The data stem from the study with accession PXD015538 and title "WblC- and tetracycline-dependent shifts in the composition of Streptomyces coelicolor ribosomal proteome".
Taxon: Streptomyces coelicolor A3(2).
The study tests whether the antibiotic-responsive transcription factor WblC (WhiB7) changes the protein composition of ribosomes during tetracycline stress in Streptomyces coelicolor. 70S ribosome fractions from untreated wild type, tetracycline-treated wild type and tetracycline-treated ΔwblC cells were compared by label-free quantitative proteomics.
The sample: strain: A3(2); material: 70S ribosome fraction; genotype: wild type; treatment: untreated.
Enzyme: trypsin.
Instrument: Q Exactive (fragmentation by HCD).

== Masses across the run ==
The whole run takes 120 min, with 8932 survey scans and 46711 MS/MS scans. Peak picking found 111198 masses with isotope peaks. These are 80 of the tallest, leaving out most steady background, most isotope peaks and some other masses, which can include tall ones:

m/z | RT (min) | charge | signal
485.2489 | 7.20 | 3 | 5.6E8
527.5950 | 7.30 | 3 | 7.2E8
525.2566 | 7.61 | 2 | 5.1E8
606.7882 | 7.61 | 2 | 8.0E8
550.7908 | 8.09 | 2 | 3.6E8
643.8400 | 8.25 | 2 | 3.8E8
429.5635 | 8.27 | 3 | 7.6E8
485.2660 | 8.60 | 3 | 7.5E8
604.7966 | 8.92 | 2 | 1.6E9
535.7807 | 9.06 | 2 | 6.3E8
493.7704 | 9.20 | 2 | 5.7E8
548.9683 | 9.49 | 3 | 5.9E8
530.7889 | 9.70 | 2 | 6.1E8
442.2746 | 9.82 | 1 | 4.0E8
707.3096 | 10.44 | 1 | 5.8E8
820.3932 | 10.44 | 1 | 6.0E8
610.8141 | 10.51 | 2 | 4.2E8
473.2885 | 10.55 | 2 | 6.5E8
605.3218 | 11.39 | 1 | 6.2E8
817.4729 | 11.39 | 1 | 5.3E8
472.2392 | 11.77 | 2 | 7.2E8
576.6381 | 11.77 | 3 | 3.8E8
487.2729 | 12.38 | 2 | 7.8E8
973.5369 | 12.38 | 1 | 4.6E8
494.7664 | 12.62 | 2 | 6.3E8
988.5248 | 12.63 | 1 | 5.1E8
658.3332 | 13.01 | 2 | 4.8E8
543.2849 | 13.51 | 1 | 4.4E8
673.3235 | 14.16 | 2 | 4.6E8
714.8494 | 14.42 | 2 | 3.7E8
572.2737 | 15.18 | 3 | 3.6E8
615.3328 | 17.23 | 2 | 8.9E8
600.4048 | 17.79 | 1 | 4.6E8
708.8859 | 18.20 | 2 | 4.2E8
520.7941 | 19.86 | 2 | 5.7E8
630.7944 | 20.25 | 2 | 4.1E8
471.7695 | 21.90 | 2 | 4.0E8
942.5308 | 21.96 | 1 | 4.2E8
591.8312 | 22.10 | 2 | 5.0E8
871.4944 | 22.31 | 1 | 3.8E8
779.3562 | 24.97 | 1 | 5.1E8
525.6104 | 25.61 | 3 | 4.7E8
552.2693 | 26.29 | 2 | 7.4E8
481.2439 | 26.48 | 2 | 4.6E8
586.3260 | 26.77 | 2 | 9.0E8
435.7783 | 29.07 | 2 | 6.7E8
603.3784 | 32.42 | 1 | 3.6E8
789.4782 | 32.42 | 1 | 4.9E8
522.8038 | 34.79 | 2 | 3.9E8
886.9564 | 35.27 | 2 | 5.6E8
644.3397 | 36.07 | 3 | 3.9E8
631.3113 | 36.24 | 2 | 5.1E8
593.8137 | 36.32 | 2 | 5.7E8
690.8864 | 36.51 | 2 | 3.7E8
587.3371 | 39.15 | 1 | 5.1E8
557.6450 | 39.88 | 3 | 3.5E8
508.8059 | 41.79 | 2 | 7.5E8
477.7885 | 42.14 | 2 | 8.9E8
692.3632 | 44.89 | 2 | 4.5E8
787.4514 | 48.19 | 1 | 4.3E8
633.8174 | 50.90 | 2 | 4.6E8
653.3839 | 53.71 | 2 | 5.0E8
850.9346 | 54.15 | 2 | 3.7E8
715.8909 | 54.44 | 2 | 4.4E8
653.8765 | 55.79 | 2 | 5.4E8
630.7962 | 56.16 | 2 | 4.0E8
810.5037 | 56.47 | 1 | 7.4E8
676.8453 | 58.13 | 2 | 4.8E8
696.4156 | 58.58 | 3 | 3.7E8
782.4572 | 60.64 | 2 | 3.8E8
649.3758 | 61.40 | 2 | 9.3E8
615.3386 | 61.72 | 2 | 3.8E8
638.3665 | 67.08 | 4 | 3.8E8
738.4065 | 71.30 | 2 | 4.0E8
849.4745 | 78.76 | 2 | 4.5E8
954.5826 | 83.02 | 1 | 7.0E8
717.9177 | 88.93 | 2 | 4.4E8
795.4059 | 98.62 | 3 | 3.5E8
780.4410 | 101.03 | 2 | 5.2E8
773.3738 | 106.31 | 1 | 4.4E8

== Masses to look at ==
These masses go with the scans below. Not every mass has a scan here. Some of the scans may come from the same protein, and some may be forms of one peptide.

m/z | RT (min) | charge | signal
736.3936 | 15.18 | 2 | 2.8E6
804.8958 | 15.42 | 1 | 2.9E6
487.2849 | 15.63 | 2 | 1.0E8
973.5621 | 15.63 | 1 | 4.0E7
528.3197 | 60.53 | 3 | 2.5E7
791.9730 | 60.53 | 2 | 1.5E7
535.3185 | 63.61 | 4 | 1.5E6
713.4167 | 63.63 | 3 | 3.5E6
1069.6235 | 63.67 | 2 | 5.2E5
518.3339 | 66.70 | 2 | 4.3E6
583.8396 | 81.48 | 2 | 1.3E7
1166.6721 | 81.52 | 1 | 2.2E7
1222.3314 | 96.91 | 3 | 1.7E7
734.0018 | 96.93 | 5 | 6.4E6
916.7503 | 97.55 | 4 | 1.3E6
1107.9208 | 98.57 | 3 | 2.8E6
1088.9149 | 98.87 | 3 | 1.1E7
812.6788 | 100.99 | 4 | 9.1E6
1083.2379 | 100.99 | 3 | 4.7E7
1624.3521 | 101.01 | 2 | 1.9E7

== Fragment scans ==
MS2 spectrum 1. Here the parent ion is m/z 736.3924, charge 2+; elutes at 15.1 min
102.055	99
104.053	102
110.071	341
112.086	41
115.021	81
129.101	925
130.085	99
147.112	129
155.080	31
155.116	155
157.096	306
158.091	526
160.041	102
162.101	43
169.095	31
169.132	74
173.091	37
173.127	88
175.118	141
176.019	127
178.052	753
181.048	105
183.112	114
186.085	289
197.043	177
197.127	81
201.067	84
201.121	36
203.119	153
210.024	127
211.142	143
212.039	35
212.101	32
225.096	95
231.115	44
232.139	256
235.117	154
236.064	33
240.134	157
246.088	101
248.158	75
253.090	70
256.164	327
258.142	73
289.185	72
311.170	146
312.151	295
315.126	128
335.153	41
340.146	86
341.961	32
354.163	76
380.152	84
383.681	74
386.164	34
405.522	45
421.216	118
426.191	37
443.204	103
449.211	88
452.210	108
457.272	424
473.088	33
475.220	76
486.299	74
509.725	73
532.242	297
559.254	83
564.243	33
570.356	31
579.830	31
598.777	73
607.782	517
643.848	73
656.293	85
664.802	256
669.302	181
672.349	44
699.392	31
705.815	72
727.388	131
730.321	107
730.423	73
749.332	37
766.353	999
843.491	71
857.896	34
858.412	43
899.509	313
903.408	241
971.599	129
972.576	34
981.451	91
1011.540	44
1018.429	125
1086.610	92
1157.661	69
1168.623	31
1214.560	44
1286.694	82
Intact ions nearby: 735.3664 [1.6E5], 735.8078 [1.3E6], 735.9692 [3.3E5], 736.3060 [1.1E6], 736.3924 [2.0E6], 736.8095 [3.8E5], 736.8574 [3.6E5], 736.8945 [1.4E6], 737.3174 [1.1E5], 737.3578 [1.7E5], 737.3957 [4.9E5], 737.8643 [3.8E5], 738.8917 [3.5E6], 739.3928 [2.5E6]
Interpreted peaks: 147.112 (y1+ +K); 730.423 (y6+); 843.491 (y7+ +I); 971.599 (y8+ +K); 486.299 (y8++); 1086.610 (y9+ +D); 1157.661 (y10+ +A); 1286.694 (y11+ +E); 643.848 (y11++); 186.085 (b2+ +[Carbamidomethyl]-GA); 315.126 (b3+ +E); 386.164 (b4+ +A); 129.101 (y1-H2O+); 130.085 (y1-NH3+); 258.142 (y2-H2O+); 158.091 (a2+); 727.388 (precursor-H2O++); 102.055 (E immonium); 112.086 (R-NH3 immonium)
Rank 1: [Carbamidomethyl]-GAEADKIRGQLEK [30%]

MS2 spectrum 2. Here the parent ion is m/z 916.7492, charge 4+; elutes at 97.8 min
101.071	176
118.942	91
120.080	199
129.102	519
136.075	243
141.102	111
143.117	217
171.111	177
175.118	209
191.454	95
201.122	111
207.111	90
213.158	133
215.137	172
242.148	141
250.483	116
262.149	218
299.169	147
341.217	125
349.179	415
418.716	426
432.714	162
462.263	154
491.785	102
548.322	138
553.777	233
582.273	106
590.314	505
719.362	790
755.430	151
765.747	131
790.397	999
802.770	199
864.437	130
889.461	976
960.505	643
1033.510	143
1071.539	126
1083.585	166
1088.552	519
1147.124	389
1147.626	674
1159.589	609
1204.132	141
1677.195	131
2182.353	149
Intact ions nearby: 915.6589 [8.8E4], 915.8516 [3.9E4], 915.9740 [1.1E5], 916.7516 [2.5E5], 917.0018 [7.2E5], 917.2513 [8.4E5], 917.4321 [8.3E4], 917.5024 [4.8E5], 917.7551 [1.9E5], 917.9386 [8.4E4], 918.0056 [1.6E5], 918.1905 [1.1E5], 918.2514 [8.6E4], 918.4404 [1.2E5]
Interpreted peaks: 175.118 (y1+ +R); 262.149 (y2+ +S); 349.179 (y3+ +S); 462.263 (y4+ +L); 590.314 (y5+ +Q); 719.362 (y6+ +E); 790.397 (y7+ +A); 889.461 (y8+ +V); 960.505 (y9+ +A); 1088.552 (y10+ +Q); 1159.589 (y11+ +A); 215.137 (b2+ +LT); 755.430 (b7+); 491.785 (b9++ +LN); 548.322 (b10++ +I); 1147.124 (b21++); 802.770 (b22+++ +L); 1071.539 (y10-NH3+); 143.117 (int VA-CO); 171.111 (int VA); 201.122 (int LS); 213.158 (int LV); 242.148 (int QL); 299.169 (int VAQ); 341.217 (int VQL); 101.071 (Q immonium); 1147.626 (b21++ isotope)
Rank 1: LTGKQVQLNILEVKSPETDAQLVAQAVAEQLSSR [90%]

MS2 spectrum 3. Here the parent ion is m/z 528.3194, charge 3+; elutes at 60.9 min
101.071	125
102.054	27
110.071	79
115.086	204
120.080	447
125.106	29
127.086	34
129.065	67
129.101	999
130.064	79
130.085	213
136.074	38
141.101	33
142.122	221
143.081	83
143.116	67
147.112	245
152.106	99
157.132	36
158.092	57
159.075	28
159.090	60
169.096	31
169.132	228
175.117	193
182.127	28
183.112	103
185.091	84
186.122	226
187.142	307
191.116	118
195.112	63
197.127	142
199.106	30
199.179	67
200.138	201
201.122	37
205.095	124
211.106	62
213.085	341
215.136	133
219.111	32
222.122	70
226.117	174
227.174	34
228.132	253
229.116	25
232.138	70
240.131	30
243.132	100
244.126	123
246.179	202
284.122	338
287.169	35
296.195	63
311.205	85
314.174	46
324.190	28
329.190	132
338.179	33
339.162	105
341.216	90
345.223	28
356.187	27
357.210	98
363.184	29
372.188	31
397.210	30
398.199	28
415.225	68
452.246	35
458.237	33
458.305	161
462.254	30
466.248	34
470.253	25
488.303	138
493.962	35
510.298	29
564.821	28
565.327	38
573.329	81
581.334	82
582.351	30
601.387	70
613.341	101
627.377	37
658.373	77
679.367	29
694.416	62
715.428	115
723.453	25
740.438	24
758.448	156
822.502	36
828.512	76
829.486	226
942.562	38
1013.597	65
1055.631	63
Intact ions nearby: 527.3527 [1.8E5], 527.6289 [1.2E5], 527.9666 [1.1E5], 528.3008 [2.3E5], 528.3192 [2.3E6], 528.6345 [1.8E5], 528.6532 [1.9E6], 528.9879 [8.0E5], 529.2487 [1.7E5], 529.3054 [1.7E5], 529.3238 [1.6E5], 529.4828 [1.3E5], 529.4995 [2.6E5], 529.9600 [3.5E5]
Interpreted peaks: 147.112 (y1+ +K); 246.179 (y2+ +V); 488.303 (y4+ +LE); 601.387 (y5+ +I); 715.428 (y6+ +N); 828.512 (y7+ +L); 1055.631 (y9+ +VQ); 215.136 (b2+ +LT); 627.377 (b6+); 129.101 (y1-H2O+); 130.085 (y1-NH3+); 357.210 (y3-H2O+); 197.127 (b2-H2O+); 510.298 (b5-H2O+); 187.142 (a2+); 101.071 (Q immonium); 102.054 (E immonium)
Rank 1: LTGKQVQLNILEVK [99%]

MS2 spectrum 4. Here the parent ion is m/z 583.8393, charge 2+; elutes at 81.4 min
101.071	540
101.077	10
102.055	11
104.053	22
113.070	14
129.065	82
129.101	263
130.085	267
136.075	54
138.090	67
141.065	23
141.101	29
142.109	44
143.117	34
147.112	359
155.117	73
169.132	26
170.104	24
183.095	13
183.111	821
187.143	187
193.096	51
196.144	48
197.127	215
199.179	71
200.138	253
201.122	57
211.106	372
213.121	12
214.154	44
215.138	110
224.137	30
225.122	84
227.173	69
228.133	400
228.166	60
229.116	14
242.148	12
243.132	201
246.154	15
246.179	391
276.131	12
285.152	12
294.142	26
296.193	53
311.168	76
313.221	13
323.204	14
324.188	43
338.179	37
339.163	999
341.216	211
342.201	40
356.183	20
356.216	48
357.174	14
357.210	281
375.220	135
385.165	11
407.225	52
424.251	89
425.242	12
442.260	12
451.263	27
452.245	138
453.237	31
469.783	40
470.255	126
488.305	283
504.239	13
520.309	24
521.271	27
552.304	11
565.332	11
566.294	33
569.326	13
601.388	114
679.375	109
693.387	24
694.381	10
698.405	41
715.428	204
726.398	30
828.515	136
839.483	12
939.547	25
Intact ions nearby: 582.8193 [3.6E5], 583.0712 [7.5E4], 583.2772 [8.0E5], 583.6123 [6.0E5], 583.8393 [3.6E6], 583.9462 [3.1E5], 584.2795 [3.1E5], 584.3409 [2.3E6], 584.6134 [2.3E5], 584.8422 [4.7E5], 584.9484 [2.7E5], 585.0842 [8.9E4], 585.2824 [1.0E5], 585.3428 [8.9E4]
Against scan 3, this peptide measures about 416.27 Da lighter. Recurring here: that scan's y1+, y2+, y4+, y5+, y6+ and y7+. Moved by the same mass: scan 3's b6+ to 211.106 (b2+ here).
Interpreted peaks: 147.112 (y1+ +K); 246.179 (y2+ +V); 375.220 (y3+ +E); 488.305 (y4+ +L); 601.388 (y5+ +I); 715.428 (y6+ +N); 828.515 (y7+ +L); 211.106 (b2+ +[Gln->pyro-Glu]-QV); 339.163 (b3+ +Q); 452.245 (b4+ +L); 566.294 (b5+ +N); 679.375 (b6+ +I); 129.101 (y1-H2O+); 130.085 (y1-NH3+); 357.210 (y3-H2O+); 698.405 (y6-NH3+); 939.547 (y8-NH3+); 469.783 (y8-H2O++); 193.096 (b2-H2O+); 183.111 (a2+); 311.168 (a3+); 424.251 (a4+); 199.179 (int IL-CO); 200.138 (int VQ-CO); 201.122 (int EV-CO); 214.154 (int QL-CO); 215.138 (int LE-CO); 225.122 (int LE-H2O); 227.173 (int IL); 228.133 (int VQ); 229.116 (int EV); 242.148 (int QL); 243.132 (int LE); 324.188 (int LEV-H2O); 341.216 (int VQL); 342.201 (int LEV); 356.216 (int ILE); 470.255 (int NILE); 101.071 (Q immonium); 102.055 (E immonium)
Rank 1: [Gln->pyro-Glu]-QVQLNILEVK [99%]

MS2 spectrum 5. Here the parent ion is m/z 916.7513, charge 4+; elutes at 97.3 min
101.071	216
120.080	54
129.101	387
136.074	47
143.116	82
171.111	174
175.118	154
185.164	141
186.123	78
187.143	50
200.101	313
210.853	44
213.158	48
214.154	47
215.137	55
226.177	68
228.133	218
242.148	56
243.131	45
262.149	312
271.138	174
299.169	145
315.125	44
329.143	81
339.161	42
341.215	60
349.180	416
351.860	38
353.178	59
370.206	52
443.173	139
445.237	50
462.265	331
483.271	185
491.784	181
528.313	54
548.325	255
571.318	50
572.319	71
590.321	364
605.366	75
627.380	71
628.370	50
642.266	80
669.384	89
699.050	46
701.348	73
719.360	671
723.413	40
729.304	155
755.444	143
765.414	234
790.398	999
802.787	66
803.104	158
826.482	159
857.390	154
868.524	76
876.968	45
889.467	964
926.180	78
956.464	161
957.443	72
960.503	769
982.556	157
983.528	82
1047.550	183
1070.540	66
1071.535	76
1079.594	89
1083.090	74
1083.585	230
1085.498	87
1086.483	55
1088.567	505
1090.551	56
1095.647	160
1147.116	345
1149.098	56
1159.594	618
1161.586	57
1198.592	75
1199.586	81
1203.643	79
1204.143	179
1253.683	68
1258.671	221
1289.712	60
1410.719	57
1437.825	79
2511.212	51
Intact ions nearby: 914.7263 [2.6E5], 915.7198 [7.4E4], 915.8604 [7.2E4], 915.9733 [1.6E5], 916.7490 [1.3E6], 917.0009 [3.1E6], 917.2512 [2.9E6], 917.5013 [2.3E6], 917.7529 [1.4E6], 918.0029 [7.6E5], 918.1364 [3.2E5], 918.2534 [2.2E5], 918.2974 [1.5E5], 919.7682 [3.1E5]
The same precursor as scan 2. Recurring here: that scan's y4+, y5+, y6+, y7+, y8+, y9+, y10+ and y11+.
Interpreted peaks: 175.118 (y1+ +R); 262.149 (y2+ +S); 349.180 (y3+ +S); 462.265 (y4+ +L); 590.321 (y5+ +Q); 719.360 (y6+ +E); 790.398 (y7+ +A); 889.467 (y8+ +V); 445.237 (y8++); 960.503 (y9+ +A); 1088.567 (y10+ +Q); 1159.594 (y11+ +A); 1258.671 (y12+ +V); 215.137 (b2+ +LT); 528.313 (b5+ +GKQ); 627.380 (b6+ +V); 755.444 (b7+ +Q); 868.524 (b8+ +L); 982.556 (b9+ +N); 491.784 (b9++); 1095.647 (b10+ +I); 548.325 (b10++); 669.384 (b12++ +LE); 826.482 (b15++ +VKS); 1047.550 (b19++); 1083.090 (b20++ +A); 1147.116 (b21++ +Q); 1203.643 (b22++ +L); 802.787 (b22+++); 572.319 (y5-H2O+); 701.348 (y6-H2O+); 1070.540 (y10-H2O+); 1071.535 (y10-NH3+); 483.271 (b9-NH3++); 187.143 (a2+); 143.116 (int VA-CO); 171.111 (int VA); 185.164 (int LV-CO); 186.123 (int GK); 200.101 (int AQ); 213.158 (int LV); 214.154 (int QL-CO); 228.133 (int QV); 242.148 (int QL); 243.131 (int LE); 271.138 (int AQA); 299.169 (int VAQ); 315.125 (int DAQ); 329.143 (int AEQ); 341.215 (int VQL); 370.206 (int VAQA); 443.173 (int PETD); 642.266 (int PETDAQ); 101.071 (Q immonium); 1204.143 (b22++ isotope)
Rank 1: LTGKQVQLNILEVKSPETDAQLVAQAVAEQLSSR [99%]

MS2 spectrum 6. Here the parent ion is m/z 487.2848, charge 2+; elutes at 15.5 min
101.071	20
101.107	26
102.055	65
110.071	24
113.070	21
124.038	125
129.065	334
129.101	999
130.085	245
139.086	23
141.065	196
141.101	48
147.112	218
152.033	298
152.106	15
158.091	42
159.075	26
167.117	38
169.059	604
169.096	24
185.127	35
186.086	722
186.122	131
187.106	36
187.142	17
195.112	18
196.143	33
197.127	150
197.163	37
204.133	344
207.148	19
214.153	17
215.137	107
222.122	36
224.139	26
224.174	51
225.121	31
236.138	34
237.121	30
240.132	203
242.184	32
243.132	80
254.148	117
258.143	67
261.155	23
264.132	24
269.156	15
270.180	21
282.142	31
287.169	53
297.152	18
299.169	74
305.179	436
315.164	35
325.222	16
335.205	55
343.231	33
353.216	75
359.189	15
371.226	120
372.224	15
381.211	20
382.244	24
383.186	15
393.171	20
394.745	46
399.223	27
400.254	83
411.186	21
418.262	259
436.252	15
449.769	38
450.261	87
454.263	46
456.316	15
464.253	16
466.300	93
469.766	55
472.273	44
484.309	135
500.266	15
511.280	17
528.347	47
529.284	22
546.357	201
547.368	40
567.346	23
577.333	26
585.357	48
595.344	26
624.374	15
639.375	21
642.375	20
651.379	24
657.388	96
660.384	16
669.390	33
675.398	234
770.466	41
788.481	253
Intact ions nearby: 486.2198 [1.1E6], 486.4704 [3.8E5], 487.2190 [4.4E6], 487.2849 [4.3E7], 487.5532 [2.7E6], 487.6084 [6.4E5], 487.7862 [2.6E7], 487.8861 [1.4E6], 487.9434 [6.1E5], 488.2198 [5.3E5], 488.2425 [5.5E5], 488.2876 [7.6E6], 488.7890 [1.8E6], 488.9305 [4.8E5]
Interpreted peaks: 147.112 (y1+ +K); 204.133 (y2+ +G); 305.179 (y3+ +T); 418.262 (y4+ +L); 546.357 (y5+ +K); 675.398 (y6+ +E); 788.481 (y7+ +L); 394.745 (y7++); 186.086 (b2+ +GQ); 299.169 (b3+ +L); 669.390 (b6+ +EKL); 129.101 (y1-H2O+); 130.085 (y1-NH3+); 186.122 (y2-H2O+); 187.106 (y2-NH3+); 287.169 (y3-H2O+); 400.254 (y4-H2O+); 528.347 (y5-H2O+); 657.388 (y6-H2O+); 770.466 (y7-H2O+); 449.769 (y8-H2O++); 450.261 (y8-NH3++); 169.059 (b2-NH3+); 282.142 (b3-NH3+); 411.186 (b4-NH3+); 651.379 (b6-H2O+); 158.091 (a2+); 141.065 (int TG-H2O); 159.075 (int TG); 187.142 (int LT-CO); 197.127 (int LT-H2O); 215.137 (int LT); 225.121 (int LE-H2O); 240.132 (int EK-H2O); 242.184 (int KL); 243.132 (int LE); 258.143 (int EK); 325.222 (int KLT-H2O); 343.231 (int KLT); 353.216 (int LEK-H2O); 371.226 (int LEK); 472.273 (int EKLT); 484.309 (int LEKL); 101.071 (Q immonium); 101.107 (K immonium); 102.055 (E immonium)
Rank 1: GQLEKLTGK [99%]

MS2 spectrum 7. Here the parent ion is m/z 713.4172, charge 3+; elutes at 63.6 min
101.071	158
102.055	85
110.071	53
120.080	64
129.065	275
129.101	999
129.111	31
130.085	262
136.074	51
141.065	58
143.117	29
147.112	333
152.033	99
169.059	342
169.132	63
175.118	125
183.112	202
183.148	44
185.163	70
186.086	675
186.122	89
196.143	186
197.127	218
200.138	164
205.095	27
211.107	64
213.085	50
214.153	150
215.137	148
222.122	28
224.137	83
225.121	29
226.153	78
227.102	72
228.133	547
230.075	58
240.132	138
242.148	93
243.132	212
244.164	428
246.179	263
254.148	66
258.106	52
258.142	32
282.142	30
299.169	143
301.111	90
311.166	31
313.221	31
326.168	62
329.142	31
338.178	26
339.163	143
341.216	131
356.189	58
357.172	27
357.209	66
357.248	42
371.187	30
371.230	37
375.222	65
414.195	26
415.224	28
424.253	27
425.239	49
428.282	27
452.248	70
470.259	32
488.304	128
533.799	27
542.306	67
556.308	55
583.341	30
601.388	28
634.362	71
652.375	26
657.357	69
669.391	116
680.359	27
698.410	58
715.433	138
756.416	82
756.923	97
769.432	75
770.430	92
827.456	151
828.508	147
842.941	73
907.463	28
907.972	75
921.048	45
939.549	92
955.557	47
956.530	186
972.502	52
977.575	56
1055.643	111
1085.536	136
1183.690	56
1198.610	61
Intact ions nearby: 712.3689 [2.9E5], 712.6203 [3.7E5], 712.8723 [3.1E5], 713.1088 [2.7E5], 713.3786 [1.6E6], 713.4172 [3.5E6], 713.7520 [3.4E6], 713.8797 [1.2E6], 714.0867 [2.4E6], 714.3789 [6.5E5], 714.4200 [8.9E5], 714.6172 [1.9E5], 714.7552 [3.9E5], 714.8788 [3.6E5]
Against scan 3, the neutral mass is about 555.29 Da heavier. Shared peaks include that scan's y1+, y2+, y4+, y5+, y6+, y7+ and y9+. Moved by the same mass: scan 3's b2+ to 770.430 (b7+ here).
Interpreted peaks: 147.112 (y1+ +K); 246.179 (y2+ +V); 375.222 (y3+ +E); 488.304 (y4+ +L); 601.388 (y5+ +I); 715.433 (y6+ +N); 828.508 (y7+ +L); 1055.643 (y9+ +VQ); 1183.690 (y10+ +Q); 186.086 (b2+ +GQ); 299.169 (b3+ +L); 556.308 (b5+ +EK); 669.391 (b6+ +L); 770.430 (b7+ +T); 827.456 (b8+ +G); 955.557 (b9+ +K); 542.306 (b10++ +Q); 769.432 (b14++); 129.101 (y1-H2O+); 130.085 (y1-NH3+); 357.209 (y3-H2O+); 698.410 (y6-NH3+); 939.549 (y8-NH3+); 583.341 (y10-H2O++); 169.059 (b2-NH3+); 282.142 (b3-NH3+); 533.799 (b10-NH3++); 356.189 (int QVQ); 371.187 (int QLE); 415.224 (int TGKQ); 101.071 (Q immonium); 102.055 (E immonium)
Rank 1: GQLEKLTGKQVQLNILEVK [99%]
Probably co-isolated: GAVLEEAVNDALPK/2 at m/z 713.38, with 129.065 (b2+); 228.133 (b3+); 244.164 (y2+); 341.216 (b4+); 357.248 (y3+); 428.282 (y4+); 470.259 (b5+); 756.416 (y7+); 1085.536 (y10+)

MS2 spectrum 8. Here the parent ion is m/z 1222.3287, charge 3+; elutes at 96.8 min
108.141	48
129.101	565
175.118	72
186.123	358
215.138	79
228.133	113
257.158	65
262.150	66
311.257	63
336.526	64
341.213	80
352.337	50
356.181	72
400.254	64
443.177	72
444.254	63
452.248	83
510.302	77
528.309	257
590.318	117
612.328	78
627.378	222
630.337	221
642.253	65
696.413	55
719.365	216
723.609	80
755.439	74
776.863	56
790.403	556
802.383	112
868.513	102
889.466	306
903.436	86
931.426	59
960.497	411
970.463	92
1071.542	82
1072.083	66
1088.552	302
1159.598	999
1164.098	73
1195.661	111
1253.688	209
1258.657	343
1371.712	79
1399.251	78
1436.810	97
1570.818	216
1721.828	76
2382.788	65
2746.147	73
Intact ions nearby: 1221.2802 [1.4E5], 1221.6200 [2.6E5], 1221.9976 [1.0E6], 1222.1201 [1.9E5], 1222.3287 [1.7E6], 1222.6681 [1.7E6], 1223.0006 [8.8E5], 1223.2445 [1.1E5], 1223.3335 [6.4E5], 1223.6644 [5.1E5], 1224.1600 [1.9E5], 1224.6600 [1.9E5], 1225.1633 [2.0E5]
Interpreted peaks: 175.118 (y1+ +R); 262.150 (y2+ +S); 590.318 (y5+ +QLS); 719.365 (y6+ +E); 790.403 (y7+ +A); 889.466 (y8+ +V); 960.497 (y9+ +A); 1088.552 (y10+ +Q); 1159.598 (y11+ +A); 1258.657 (y12+ +V); 1570.818 (y15+ +AQL); 1164.098 (y22++); 215.138 (b2+ +LT); 400.254 (b4+ +GK); 528.309 (b5+ +Q); 627.378 (b6+ +V); 755.439 (b7+ +Q); 868.513 (b8+ +L); 1436.810 (b13+); 444.254 (y4-H2O+); 1071.542 (y10-NH3+); 510.302 (b5-H2O+); 186.123 (int GK); 228.133 (int QV); 257.158 (int KQ); 341.213 (int VQL); 443.177 (int PETD)
Rank 1: LTGKQVQLNILEVKSPETDAQLVAQAVAEQLSSR as its M+1 isotope [65%] or LTGKQVQLN[Deamidated]ILEVKSPETDAQLVAQAVAEQLSSR [35%]

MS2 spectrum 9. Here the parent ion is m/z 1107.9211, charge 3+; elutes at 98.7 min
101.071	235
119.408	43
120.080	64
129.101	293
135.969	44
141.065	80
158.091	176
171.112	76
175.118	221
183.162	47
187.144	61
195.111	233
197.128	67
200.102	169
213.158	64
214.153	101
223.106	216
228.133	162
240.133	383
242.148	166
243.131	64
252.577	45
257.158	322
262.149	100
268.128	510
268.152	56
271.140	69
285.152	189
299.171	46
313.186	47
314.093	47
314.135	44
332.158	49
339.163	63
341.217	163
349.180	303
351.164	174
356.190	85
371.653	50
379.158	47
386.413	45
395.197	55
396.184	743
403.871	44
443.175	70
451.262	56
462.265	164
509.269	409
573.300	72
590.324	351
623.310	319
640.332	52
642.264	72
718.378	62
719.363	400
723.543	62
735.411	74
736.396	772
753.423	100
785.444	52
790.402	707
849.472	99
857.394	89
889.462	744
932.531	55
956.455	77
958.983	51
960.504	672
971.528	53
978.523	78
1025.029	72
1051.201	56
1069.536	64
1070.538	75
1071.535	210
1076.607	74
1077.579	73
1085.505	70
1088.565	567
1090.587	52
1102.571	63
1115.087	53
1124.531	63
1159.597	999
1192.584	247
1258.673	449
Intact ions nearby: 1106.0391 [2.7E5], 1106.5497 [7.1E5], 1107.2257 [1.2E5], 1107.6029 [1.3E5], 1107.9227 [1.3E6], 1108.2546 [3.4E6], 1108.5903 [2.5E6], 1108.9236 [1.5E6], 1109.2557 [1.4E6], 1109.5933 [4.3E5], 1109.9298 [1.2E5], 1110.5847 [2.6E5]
Interpreted peaks: nothing assigned
Rank 1: no peptide assigned

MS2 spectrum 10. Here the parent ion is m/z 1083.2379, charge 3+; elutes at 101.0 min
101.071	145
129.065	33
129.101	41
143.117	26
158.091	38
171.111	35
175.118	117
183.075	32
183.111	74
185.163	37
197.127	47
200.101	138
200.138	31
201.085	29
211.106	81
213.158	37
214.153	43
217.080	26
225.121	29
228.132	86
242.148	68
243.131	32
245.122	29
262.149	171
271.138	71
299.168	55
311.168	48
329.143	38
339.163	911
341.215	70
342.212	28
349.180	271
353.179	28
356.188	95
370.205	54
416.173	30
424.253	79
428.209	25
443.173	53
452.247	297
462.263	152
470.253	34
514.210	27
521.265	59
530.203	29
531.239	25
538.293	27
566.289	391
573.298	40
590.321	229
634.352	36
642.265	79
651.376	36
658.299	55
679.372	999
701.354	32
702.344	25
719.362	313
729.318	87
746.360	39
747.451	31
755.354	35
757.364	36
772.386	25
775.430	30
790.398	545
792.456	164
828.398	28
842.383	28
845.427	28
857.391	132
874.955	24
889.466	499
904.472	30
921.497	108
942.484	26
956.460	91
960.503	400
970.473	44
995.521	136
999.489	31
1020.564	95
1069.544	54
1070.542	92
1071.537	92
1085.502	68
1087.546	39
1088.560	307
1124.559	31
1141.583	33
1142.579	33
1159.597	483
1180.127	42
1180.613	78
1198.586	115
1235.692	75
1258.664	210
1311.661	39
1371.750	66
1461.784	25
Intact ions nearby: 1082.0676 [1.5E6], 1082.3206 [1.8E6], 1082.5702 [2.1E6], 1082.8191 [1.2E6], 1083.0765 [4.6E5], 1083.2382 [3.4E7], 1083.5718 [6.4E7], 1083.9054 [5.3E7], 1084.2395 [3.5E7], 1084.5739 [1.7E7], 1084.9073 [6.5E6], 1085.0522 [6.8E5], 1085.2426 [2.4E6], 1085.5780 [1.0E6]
Compared with scan 4, the neutral mass is about 2081.03 Da heavier. The peaks in common include that scan's b2+, b3+, b4+, b5+ and b6+.
Interpreted peaks: 175.118 (y1+ +R); 262.149 (y2+ +S); 349.180 (y3+ +S); 462.263 (y4+ +L); 590.321 (y5+ +Q); 719.362 (y6+ +E); 790.398 (y7+ +A); 889.466 (y8+ +V); 960.503 (y9+ +A); 1088.560 (y10+ +Q); 1159.597 (y11+ +A); 1258.664 (y12+ +V); 1371.750 (y13+ +L); 211.106 (b2+ +[Gln->pyro-Glu]-QV); 339.163 (b3+ +Q); 452.247 (b4+ +L); 566.289 (b5+ +N); 679.372 (b6+ +I); 792.456 (b7+ +L); 921.497 (b8+ +E); 1020.564 (b9+ +V); 1235.692 (b11+ +KS); 1461.784 (b13+ +PE); 874.955 (b16++ +TDA); 995.521 (b18++ +QL); 1180.127 (b22++); 158.091 (y1-NH3+); 245.122 (y2-NH3+); 573.298 (y5-NH3+); 701.354 (y6-H2O+); 772.386 (y7-H2O+); 942.484 (y9-H2O+); 1070.542 (y10-H2O+); 1071.537 (y10-NH3+); 1141.583 (y11-H2O+); 1142.579 (y11-NH3+); 775.430 (b7-NH3+); 904.472 (b8-NH3+); 183.111 (a2+); 311.168 (a3+); 424.253 (a4+); 538.293 (a5+); 651.376 (a6+); 143.117 (int VA-CO); 171.111 (int VA); 183.075 (int AE-H2O); 185.163 (int LV-CO); 200.101 (int AQ); 200.138 (int VQ-CO); 201.085 (int AE); 213.158 (int LV); 214.153 (int QL-CO); 217.080 (int TD); 225.121 (int LE-H2O); 228.132 (int VQ); 242.148 (int QL); 243.131 (int LE); 271.138 (int AQA); 299.168 (int VAQ); 329.143 (int AEQ); 341.215 (int VQL); 356.188 (int QLN); 370.205 (int VAQA); 416.173 (int TDAQ); 428.209 (int DAQL); 443.173 (int PETD); 470.253 (int NILE); 514.210 (int PETDA); 642.265 (int PETDAQ); 101.071 (Q immonium)
Rank 1: [Gln->pyro-Glu]-QVQLNILEVKSPETDAQLVAQAVAEQLSSR [99%]

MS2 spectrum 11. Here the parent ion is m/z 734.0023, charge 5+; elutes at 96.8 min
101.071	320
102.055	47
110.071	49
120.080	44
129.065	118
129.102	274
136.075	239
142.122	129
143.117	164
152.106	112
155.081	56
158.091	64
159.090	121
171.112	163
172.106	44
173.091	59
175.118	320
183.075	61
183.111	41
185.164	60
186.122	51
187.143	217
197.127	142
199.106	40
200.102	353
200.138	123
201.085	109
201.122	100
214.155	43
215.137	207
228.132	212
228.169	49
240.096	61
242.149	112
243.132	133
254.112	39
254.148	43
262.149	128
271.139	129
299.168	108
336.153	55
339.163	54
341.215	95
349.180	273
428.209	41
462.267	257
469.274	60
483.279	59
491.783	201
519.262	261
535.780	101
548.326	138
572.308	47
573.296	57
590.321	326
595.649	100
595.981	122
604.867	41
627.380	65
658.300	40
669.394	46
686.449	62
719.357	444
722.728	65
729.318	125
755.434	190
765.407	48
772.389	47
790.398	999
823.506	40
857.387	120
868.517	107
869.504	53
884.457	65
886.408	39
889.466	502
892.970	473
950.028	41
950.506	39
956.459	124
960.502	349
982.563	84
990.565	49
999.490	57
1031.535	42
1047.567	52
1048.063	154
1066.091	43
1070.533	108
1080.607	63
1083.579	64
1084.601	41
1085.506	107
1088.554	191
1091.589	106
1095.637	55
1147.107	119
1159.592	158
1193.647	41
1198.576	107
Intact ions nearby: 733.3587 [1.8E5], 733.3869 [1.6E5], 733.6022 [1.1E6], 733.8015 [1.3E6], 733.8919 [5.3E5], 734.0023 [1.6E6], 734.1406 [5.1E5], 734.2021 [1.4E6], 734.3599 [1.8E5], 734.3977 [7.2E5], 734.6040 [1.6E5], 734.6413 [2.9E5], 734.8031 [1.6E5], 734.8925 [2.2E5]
Interpreted peaks: 175.118 (y1+ +R); 262.149 (y2+ +S); 349.180 (y3+ +S); 462.267 (y4+ +L); 590.321 (y5+ +Q); 719.357 (y6+ +E); 790.398 (y7+ +A); 889.466 (y8+ +V); 960.502 (y9+ +A); 1088.554 (y10+ +Q); 1159.592 (y11+ +A); 215.137 (b2+ +LT); 627.380 (b6+); 755.434 (b7+ +Q); 868.517 (b8+ +L); 982.563 (b9+ +N); 491.783 (b9++); 1095.637 (b10+ +I); 548.326 (b10++); 604.867 (b11++ +L); 669.394 (b12++ +E); 1047.567 (b19++); 1147.107 (b21++ +AQ); 158.091 (y1-NH3+); 572.308 (y5-H2O+); 573.296 (y5-NH3+); 772.389 (y7-H2O+); 535.780 (y10-H2O++); 197.127 (b2-H2O+); 254.148 (b3-H2O+); 187.143 (a2+); 143.117 (int VA-CO); 171.112 (int VA); 172.106 (int AQ-CO); 173.091 (int AE-CO); 183.075 (int AE-H2O); 183.111 (int LS-H2O); 186.122 (int GK); 200.102 (int AQ); 200.138 (int QV-CO); 201.085 (int AE); 201.122 (int LS); 214.155 (int QL-CO); 228.132 (int QV); 228.169 (int VK); 242.149 (int QL); 243.132 (int LE); 271.139 (int AQA); 299.168 (int VAQ); 341.215 (int VQL); 428.209 (int DAQL); 469.274 (int QVQL); 101.071 (Q immonium); 102.055 (E immonium); 1048.063 (b19++ isotope)
Rank 1: LTGKQVQLNILEVKSPETDAQLVAQAVAEQLSSR as its M+2 isotope [99%]

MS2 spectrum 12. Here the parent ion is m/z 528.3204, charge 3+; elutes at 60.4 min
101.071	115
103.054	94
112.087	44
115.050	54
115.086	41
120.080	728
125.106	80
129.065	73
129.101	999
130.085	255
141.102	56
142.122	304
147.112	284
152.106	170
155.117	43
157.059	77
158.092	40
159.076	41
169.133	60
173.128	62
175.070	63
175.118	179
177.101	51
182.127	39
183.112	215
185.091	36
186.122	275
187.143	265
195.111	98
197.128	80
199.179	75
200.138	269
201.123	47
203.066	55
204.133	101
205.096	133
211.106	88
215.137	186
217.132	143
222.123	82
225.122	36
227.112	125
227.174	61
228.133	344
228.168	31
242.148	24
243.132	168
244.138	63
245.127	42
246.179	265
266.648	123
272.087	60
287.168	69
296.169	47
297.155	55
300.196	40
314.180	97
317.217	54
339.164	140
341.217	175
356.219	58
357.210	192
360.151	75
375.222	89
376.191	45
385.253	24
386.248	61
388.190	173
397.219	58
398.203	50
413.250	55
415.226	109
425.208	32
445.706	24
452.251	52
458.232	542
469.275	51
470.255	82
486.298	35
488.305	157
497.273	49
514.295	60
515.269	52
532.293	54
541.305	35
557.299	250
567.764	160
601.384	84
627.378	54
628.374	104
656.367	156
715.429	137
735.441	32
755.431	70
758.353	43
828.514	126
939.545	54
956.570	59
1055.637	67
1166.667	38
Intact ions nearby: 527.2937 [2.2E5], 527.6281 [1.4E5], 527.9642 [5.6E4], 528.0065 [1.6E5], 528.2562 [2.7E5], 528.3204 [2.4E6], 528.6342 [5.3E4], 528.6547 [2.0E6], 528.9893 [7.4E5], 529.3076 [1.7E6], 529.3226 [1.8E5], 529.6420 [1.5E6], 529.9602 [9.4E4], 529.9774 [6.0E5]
The same precursor as scan 3. Recurring here: scan 3's b6+, y1+, y2+, y4+, y5+, y6+, y7+ and y9+.
Interpreted peaks: 147.112 (y1+ +K); 246.179 (y2+ +V); 375.222 (y3+ +E); 488.305 (y4+ +L); 601.384 (y5+ +I); 715.429 (y6+ +N); 828.514 (y7+ +L); 956.570 (y8+ +Q); 1055.637 (y9+ +V); 215.137 (b2+ +LT); 627.378 (b6+); 755.431 (b7+ +Q); 129.101 (y1-H2O+); 130.085 (y1-NH3+); 228.168 (y2-H2O+); 357.210 (y3-H2O+); 939.545 (y8-NH3+); 1166.667 (y10-NH3+); 197.128 (b2-H2O+); 187.143 (a2+); 287.168 (int TGK); 314.180 (int GKQ); 341.217 (int VQL); 413.250 (int GKQV); 415.226 (int TGKQ); 469.275 (int QVQL); 470.255 (int NILE); 101.071 (Q immonium)
Rank 1: LTGKQVQLNILEVK [99%]

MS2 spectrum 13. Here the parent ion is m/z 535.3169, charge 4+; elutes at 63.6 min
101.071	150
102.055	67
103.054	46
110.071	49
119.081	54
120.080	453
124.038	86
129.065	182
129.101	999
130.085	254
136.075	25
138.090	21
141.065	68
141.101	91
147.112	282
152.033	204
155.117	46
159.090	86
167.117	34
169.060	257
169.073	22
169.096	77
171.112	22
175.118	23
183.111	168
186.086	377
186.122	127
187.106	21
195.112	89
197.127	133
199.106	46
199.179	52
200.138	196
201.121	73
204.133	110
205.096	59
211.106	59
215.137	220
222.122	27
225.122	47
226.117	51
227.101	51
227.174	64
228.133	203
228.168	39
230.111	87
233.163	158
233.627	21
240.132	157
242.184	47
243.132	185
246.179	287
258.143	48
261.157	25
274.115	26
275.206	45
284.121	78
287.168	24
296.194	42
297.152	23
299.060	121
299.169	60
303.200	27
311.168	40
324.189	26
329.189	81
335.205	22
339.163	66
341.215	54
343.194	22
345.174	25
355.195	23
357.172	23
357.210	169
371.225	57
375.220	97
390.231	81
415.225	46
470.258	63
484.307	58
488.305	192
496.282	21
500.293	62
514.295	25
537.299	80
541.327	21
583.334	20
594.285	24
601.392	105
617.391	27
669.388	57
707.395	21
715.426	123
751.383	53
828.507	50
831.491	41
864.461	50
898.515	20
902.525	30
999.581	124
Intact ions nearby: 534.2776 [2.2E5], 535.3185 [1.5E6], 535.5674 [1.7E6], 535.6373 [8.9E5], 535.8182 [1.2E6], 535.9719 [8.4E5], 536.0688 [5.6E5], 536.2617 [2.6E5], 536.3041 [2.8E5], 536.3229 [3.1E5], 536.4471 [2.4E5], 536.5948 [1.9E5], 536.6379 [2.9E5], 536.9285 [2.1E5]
The same neutral mass as scan 7, at another charge and at about the same time. Shared peaks include that scan's b6+, y1+, y2+, y3+, y4+, y5+, y6+ and y7+.
Interpreted peaks: 147.112 (y1+ +K); 246.179 (y2+ +V); 375.220 (y3+ +E); 488.305 (y4+ +L); 601.392 (y5+ +I); 715.426 (y6+ +N); 828.507 (y7+ +L); 186.086 (b2+ +GQ); 299.169 (b3+ +L); 669.388 (b6+ +EKL); 129.101 (y1-H2O+); 130.085 (y1-NH3+); 228.168 (y2-H2O+); 357.210 (y3-H2O+); 169.060 (b2-NH3+); 583.334 (b11-NH3++); 287.168 (int TGK); 341.215 (int VQL); 371.225 (int LEK); 415.225 (int TGKQ); 470.258 (int NILE); 484.307 (int LEKL); 101.071 (Q immonium); 102.055 (E immonium)
Rank 1: GQLEKLTGKQVQLNILEVK [99%]

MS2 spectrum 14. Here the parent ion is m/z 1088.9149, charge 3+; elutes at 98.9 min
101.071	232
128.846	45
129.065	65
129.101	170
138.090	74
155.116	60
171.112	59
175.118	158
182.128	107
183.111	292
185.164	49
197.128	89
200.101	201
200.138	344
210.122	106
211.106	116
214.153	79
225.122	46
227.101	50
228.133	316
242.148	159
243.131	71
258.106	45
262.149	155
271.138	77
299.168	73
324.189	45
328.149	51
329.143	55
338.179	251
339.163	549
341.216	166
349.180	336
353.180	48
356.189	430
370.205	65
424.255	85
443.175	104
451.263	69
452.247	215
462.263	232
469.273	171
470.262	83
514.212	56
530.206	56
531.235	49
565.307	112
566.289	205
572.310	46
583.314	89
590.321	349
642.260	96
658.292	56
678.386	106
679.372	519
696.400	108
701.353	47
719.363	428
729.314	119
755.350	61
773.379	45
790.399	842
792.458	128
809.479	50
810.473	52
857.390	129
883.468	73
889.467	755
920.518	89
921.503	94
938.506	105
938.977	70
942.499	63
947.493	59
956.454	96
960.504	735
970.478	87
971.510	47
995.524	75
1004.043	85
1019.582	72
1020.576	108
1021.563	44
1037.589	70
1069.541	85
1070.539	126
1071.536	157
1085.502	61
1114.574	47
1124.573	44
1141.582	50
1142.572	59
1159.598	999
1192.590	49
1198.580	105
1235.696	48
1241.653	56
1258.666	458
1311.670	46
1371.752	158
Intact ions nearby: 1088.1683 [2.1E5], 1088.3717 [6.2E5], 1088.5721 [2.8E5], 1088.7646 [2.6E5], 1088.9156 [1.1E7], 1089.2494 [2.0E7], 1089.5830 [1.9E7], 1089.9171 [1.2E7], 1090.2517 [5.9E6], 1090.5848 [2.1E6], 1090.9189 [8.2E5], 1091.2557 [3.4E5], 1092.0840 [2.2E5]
Against scan 10, this peptide measures about 17.03 Da heavier. The peaks in common include that scan's y5+, y6+, y7+, y8+, y9+, y11+, y12+ and y13+. Shifted by that mass: that scan's b2+ to 228.133, b3+ to 356.189, b4+ to 469.273, b5+ to 583.314, b6+ to 696.400.
Interpreted peaks: 175.118 (y1+ +R); 262.149 (y2+ +S); 349.180 (y3+ +S); 462.263 (y4+ +L); 590.321 (y5+ +Q); 719.363 (y6+ +E); 790.399 (y7+ +A); 889.467 (y8+ +V); 960.504 (y9+ +A); 1159.598 (y11+ +AQ); 1258.666 (y12+ +V); 1371.752 (y13+ +L); 1114.574 (y21++); 228.133 (b2+ +QV); 356.189 (b3+ +Q); 469.273 (b4+ +L); 583.314 (b5+ +N); 696.400 (b6+ +I); 809.479 (b7+ +L); 1037.589 (b9+ +EV); 883.468 (b16++); 947.493 (b17++ +Q); 1004.043 (b18++ +L); 572.310 (y5-H2O+); 701.353 (y6-H2O+); 773.379 (y7-NH3+); 942.499 (y9-H2O+); 1071.536 (y10-NH3+); 1141.582 (y11-H2O+); 1142.572 (y11-NH3+); 210.122 (b2-H2O+); 211.106 (b2-NH3+); 338.179 (b3-H2O+); 339.163 (b3-NH3+); 451.263 (b4-H2O+); 452.247 (b4-NH3+); 565.307 (b5-H2O+); 566.289 (b5-NH3+); 678.386 (b6-H2O+); 679.372 (b6-NH3+); 792.458 (b7-NH3+); 920.518 (b8-H2O+); 921.503 (b8-NH3+); 1019.582 (b9-H2O+); 1235.696 (b11-NH3+); 938.977 (b17-NH3++); 995.524 (b18-NH3++); 101.071 (a1+); 200.138 (a2+); 171.112 (int VA); 200.101 (int AQ); 214.153 (int QL-CO); 225.122 (int LE-H2O); 227.101 (int PE); 242.148 (int QL); 243.131 (int LE); 258.106 (int EQ); 271.138 (int AQA); 299.168 (int VAQ); 328.149 (int PET); 329.143 (int AEQ); 341.216 (int VQL); 370.205 (int VAQA); 443.175 (int PETD); 514.212 (int PETDA)
Rank 1: QVQLNILEVKSPETDAQLVAQAVAEQLSSR [99%]

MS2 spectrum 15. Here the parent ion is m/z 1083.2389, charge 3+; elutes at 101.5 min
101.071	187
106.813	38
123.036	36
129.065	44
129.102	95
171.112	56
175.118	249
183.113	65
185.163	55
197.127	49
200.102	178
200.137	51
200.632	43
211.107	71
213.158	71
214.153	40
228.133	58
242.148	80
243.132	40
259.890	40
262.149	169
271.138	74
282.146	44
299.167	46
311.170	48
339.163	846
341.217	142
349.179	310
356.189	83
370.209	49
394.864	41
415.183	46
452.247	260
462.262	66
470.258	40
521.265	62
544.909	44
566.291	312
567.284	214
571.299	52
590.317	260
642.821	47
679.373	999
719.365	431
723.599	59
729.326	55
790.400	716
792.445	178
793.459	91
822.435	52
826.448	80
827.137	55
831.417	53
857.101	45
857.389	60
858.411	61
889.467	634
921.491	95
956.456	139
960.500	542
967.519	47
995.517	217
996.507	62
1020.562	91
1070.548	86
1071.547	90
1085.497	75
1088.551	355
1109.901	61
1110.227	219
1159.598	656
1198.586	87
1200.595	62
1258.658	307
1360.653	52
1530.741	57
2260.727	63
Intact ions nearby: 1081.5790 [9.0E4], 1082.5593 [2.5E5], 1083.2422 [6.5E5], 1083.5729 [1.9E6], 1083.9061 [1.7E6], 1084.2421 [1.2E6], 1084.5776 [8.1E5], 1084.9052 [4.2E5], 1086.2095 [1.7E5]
The same precursor as scan 10. Recurring here: scan 10's y5+, y6+, y7+, y8+, y9+, y10+, y11+ and y12+.
Interpreted peaks: 175.118 (y1+ +R); 262.149 (y2+ +S); 349.179 (y3+ +S); 462.262 (y4+ +L); 590.317 (y5+ +Q); 719.365 (y6+ +E); 790.400 (y7+ +A); 889.467 (y8+ +V); 960.500 (y9+ +A); 1088.551 (y10+ +Q); 1159.598 (y11+ +A); 1258.658 (y12+ +V); 211.107 (b2+ +[Gln->pyro-Glu]-QV); 339.163 (b3+ +Q); 452.247 (b4+ +L); 566.291 (b5+ +N); 679.373 (b6+ +I); 792.445 (b7+ +L); 921.491 (b8+ +E); 1020.562 (b9+ +V); 995.517 (b18++); 1070.548 (y10-H2O+); 1071.547 (y10-NH3+); 571.299 (y11-H2O++); 183.113 (a2+); 311.170 (a3+); 171.112 (int VA); 185.163 (int LV-CO); 200.102 (int AQ); 200.137 (int VQ-CO); 213.158 (int LV); 214.153 (int QL-CO); 228.133 (int VQ); 242.148 (int QL); 243.132 (int LE); 271.138 (int AQA); 299.167 (int VAQ); 341.217 (int VQL); 356.189 (int QLN); 470.258 (int NILE); 101.071 (Q immonium)
Rank 1: [Gln->pyro-Glu]-QVQLNILEVKSPETDAQLVAQAVAEQLSSR [99%]

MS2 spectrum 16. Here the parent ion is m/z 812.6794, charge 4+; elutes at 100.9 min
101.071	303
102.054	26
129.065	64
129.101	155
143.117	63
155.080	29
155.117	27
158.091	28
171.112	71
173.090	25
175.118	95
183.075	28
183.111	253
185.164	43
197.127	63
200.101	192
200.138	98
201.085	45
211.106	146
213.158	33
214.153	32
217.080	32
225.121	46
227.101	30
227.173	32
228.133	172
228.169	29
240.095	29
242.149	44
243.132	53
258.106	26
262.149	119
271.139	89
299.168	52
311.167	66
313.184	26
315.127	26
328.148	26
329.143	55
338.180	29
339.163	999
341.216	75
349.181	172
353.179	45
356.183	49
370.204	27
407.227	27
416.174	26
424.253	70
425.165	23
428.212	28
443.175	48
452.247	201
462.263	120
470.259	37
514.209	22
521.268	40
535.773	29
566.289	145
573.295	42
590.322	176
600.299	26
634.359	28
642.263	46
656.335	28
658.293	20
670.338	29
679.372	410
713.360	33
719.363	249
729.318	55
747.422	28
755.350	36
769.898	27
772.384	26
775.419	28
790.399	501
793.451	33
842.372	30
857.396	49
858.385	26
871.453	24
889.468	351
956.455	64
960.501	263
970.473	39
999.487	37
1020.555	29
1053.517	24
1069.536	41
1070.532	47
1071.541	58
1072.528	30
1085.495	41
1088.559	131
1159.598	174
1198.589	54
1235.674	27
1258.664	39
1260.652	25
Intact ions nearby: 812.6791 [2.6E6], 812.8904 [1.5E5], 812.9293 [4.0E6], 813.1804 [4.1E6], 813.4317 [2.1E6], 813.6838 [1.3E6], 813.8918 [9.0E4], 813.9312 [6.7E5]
The same neutral mass as scan 10, at another charge and at about the same time. Shared peaks include scan 10's y5+, y6+, y7+, y8+, y9+, y10+, y11+ and y12+.
Interpreted peaks: 175.118 (y1+ +R); 262.149 (y2+ +S); 349.181 (y3+ +S); 462.263 (y4+ +L); 590.322 (y5+ +Q); 719.363 (y6+ +E); 790.399 (y7+ +A); 889.468 (y8+ +V); 960.501 (y9+ +A); 1088.559 (y10+ +Q); 1159.598 (y11+ +A); 1258.664 (y12+ +V); 211.106 (b2+ +[Gln->pyro-Glu]-QV); 339.163 (b3+ +Q); 452.247 (b4+ +L); 566.289 (b5+ +N); 679.372 (b6+ +I); 1020.555 (b9+ +LEV); 158.091 (y1-NH3+); 573.295 (y5-NH3+); 772.384 (y7-H2O+); 871.453 (y8-H2O+); 1071.541 (y10-NH3+); 183.111 (a2+); 311.167 (a3+); 424.253 (a4+); 143.117 (int VA-CO); 171.112 (int VA); 173.090 (int AE-CO); 183.075 (int AE-H2O); 185.164 (int LV-CO); 200.101 (int AQ); 200.138 (int VQ-CO); 201.085 (int AE); 213.158 (int LV); 214.153 (int QL-CO); 217.080 (int TD); 225.121 (int LE-H2O); 227.101 (int PE); 227.173 (int IL); 228.133 (int VQ); 228.169 (int VK); 240.095 (int EQ-H2O); 242.149 (int QL); 243.132 (int LE); 258.106 (int EQ); 271.139 (int AQA); 299.168 (int VAQ); 313.184 (int KSP); 315.127 (int DAQ); 328.148 (int PET); 329.143 (int AEQ); 341.216 (int VQL); 370.204 (int VAQA); 416.174 (int TDAQ); 428.212 (int DAQL); 443.175 (int PETD); 470.259 (int NILE); 514.209 (int PETDA); 101.071 (Q immonium); 102.054 (E immonium)
Rank 1: [Gln->pyro-Glu]-QVQLNILEVKSPETDAQLVAQAVAEQLSSR [99%]

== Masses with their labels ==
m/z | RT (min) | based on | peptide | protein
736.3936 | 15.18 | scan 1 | [Carbamidomethyl]-GAEADKIRGQLEK (only a guess) | rpsC, if the peptide is right
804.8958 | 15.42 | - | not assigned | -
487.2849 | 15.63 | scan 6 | GQLEKLTGK | rpsC
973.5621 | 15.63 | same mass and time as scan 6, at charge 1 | GQLEKLTGK | rpsC
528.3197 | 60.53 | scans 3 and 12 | LTGKQVQLNILEVK | rpsC
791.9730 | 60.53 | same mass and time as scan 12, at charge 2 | LTGKQVQLNILEVK | rpsC
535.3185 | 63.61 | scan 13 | GQLEKLTGKQVQLNILEVK | rpsC
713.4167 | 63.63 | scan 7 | GQLEKLTGKQVQLNILEVK | rpsC
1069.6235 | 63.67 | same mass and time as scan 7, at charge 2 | GQLEKLTGKQVQLNILEVK | rpsC
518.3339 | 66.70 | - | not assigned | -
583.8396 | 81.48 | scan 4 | [Gln->pyro-Glu]-QVQLNILEVK | rpsC
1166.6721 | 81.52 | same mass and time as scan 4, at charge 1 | [Gln->pyro-Glu]-QVQLNILEVK | rpsC
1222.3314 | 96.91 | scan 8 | LTGKQVQLNILEVKSPETDAQLVAQAVAEQLSSR as its M+1 isotope (uncertain) | rpsC
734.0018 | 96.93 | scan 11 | LTGKQVQLNILEVKSPETDAQLVAQAVAEQLSSR as its M+2 isotope | rpsC
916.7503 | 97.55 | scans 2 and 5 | LTGKQVQLNILEVKSPETDAQLVAQAVAEQLSSR | rpsC
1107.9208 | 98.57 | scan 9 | not assigned | -
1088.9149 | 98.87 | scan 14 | QVQLNILEVKSPETDAQLVAQAVAEQLSSR | rpsC
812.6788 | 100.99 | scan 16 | [Gln->pyro-Glu]-QVQLNILEVKSPETDAQLVAQAVAEQLSSR | rpsC
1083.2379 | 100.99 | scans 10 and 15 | [Gln->pyro-Glu]-QVQLNILEVKSPETDAQLVAQAVAEQLSSR | rpsC
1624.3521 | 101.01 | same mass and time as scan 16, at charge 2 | [Gln->pyro-Glu]-QVQLNILEVKSPETDAQLVAQAVAEQLSSR | rpsC

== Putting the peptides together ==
- Scans 2, 3, 4, 5, 6, 7, 8, 10, 11, 12, 13, 14, 15 and 16: 6 peptides of Small ribosomal subunit protein uS3 (rpsC, Q9L0D4). These scans cover residues 88-126 of its 277 residues. Scan 1 may belong here too.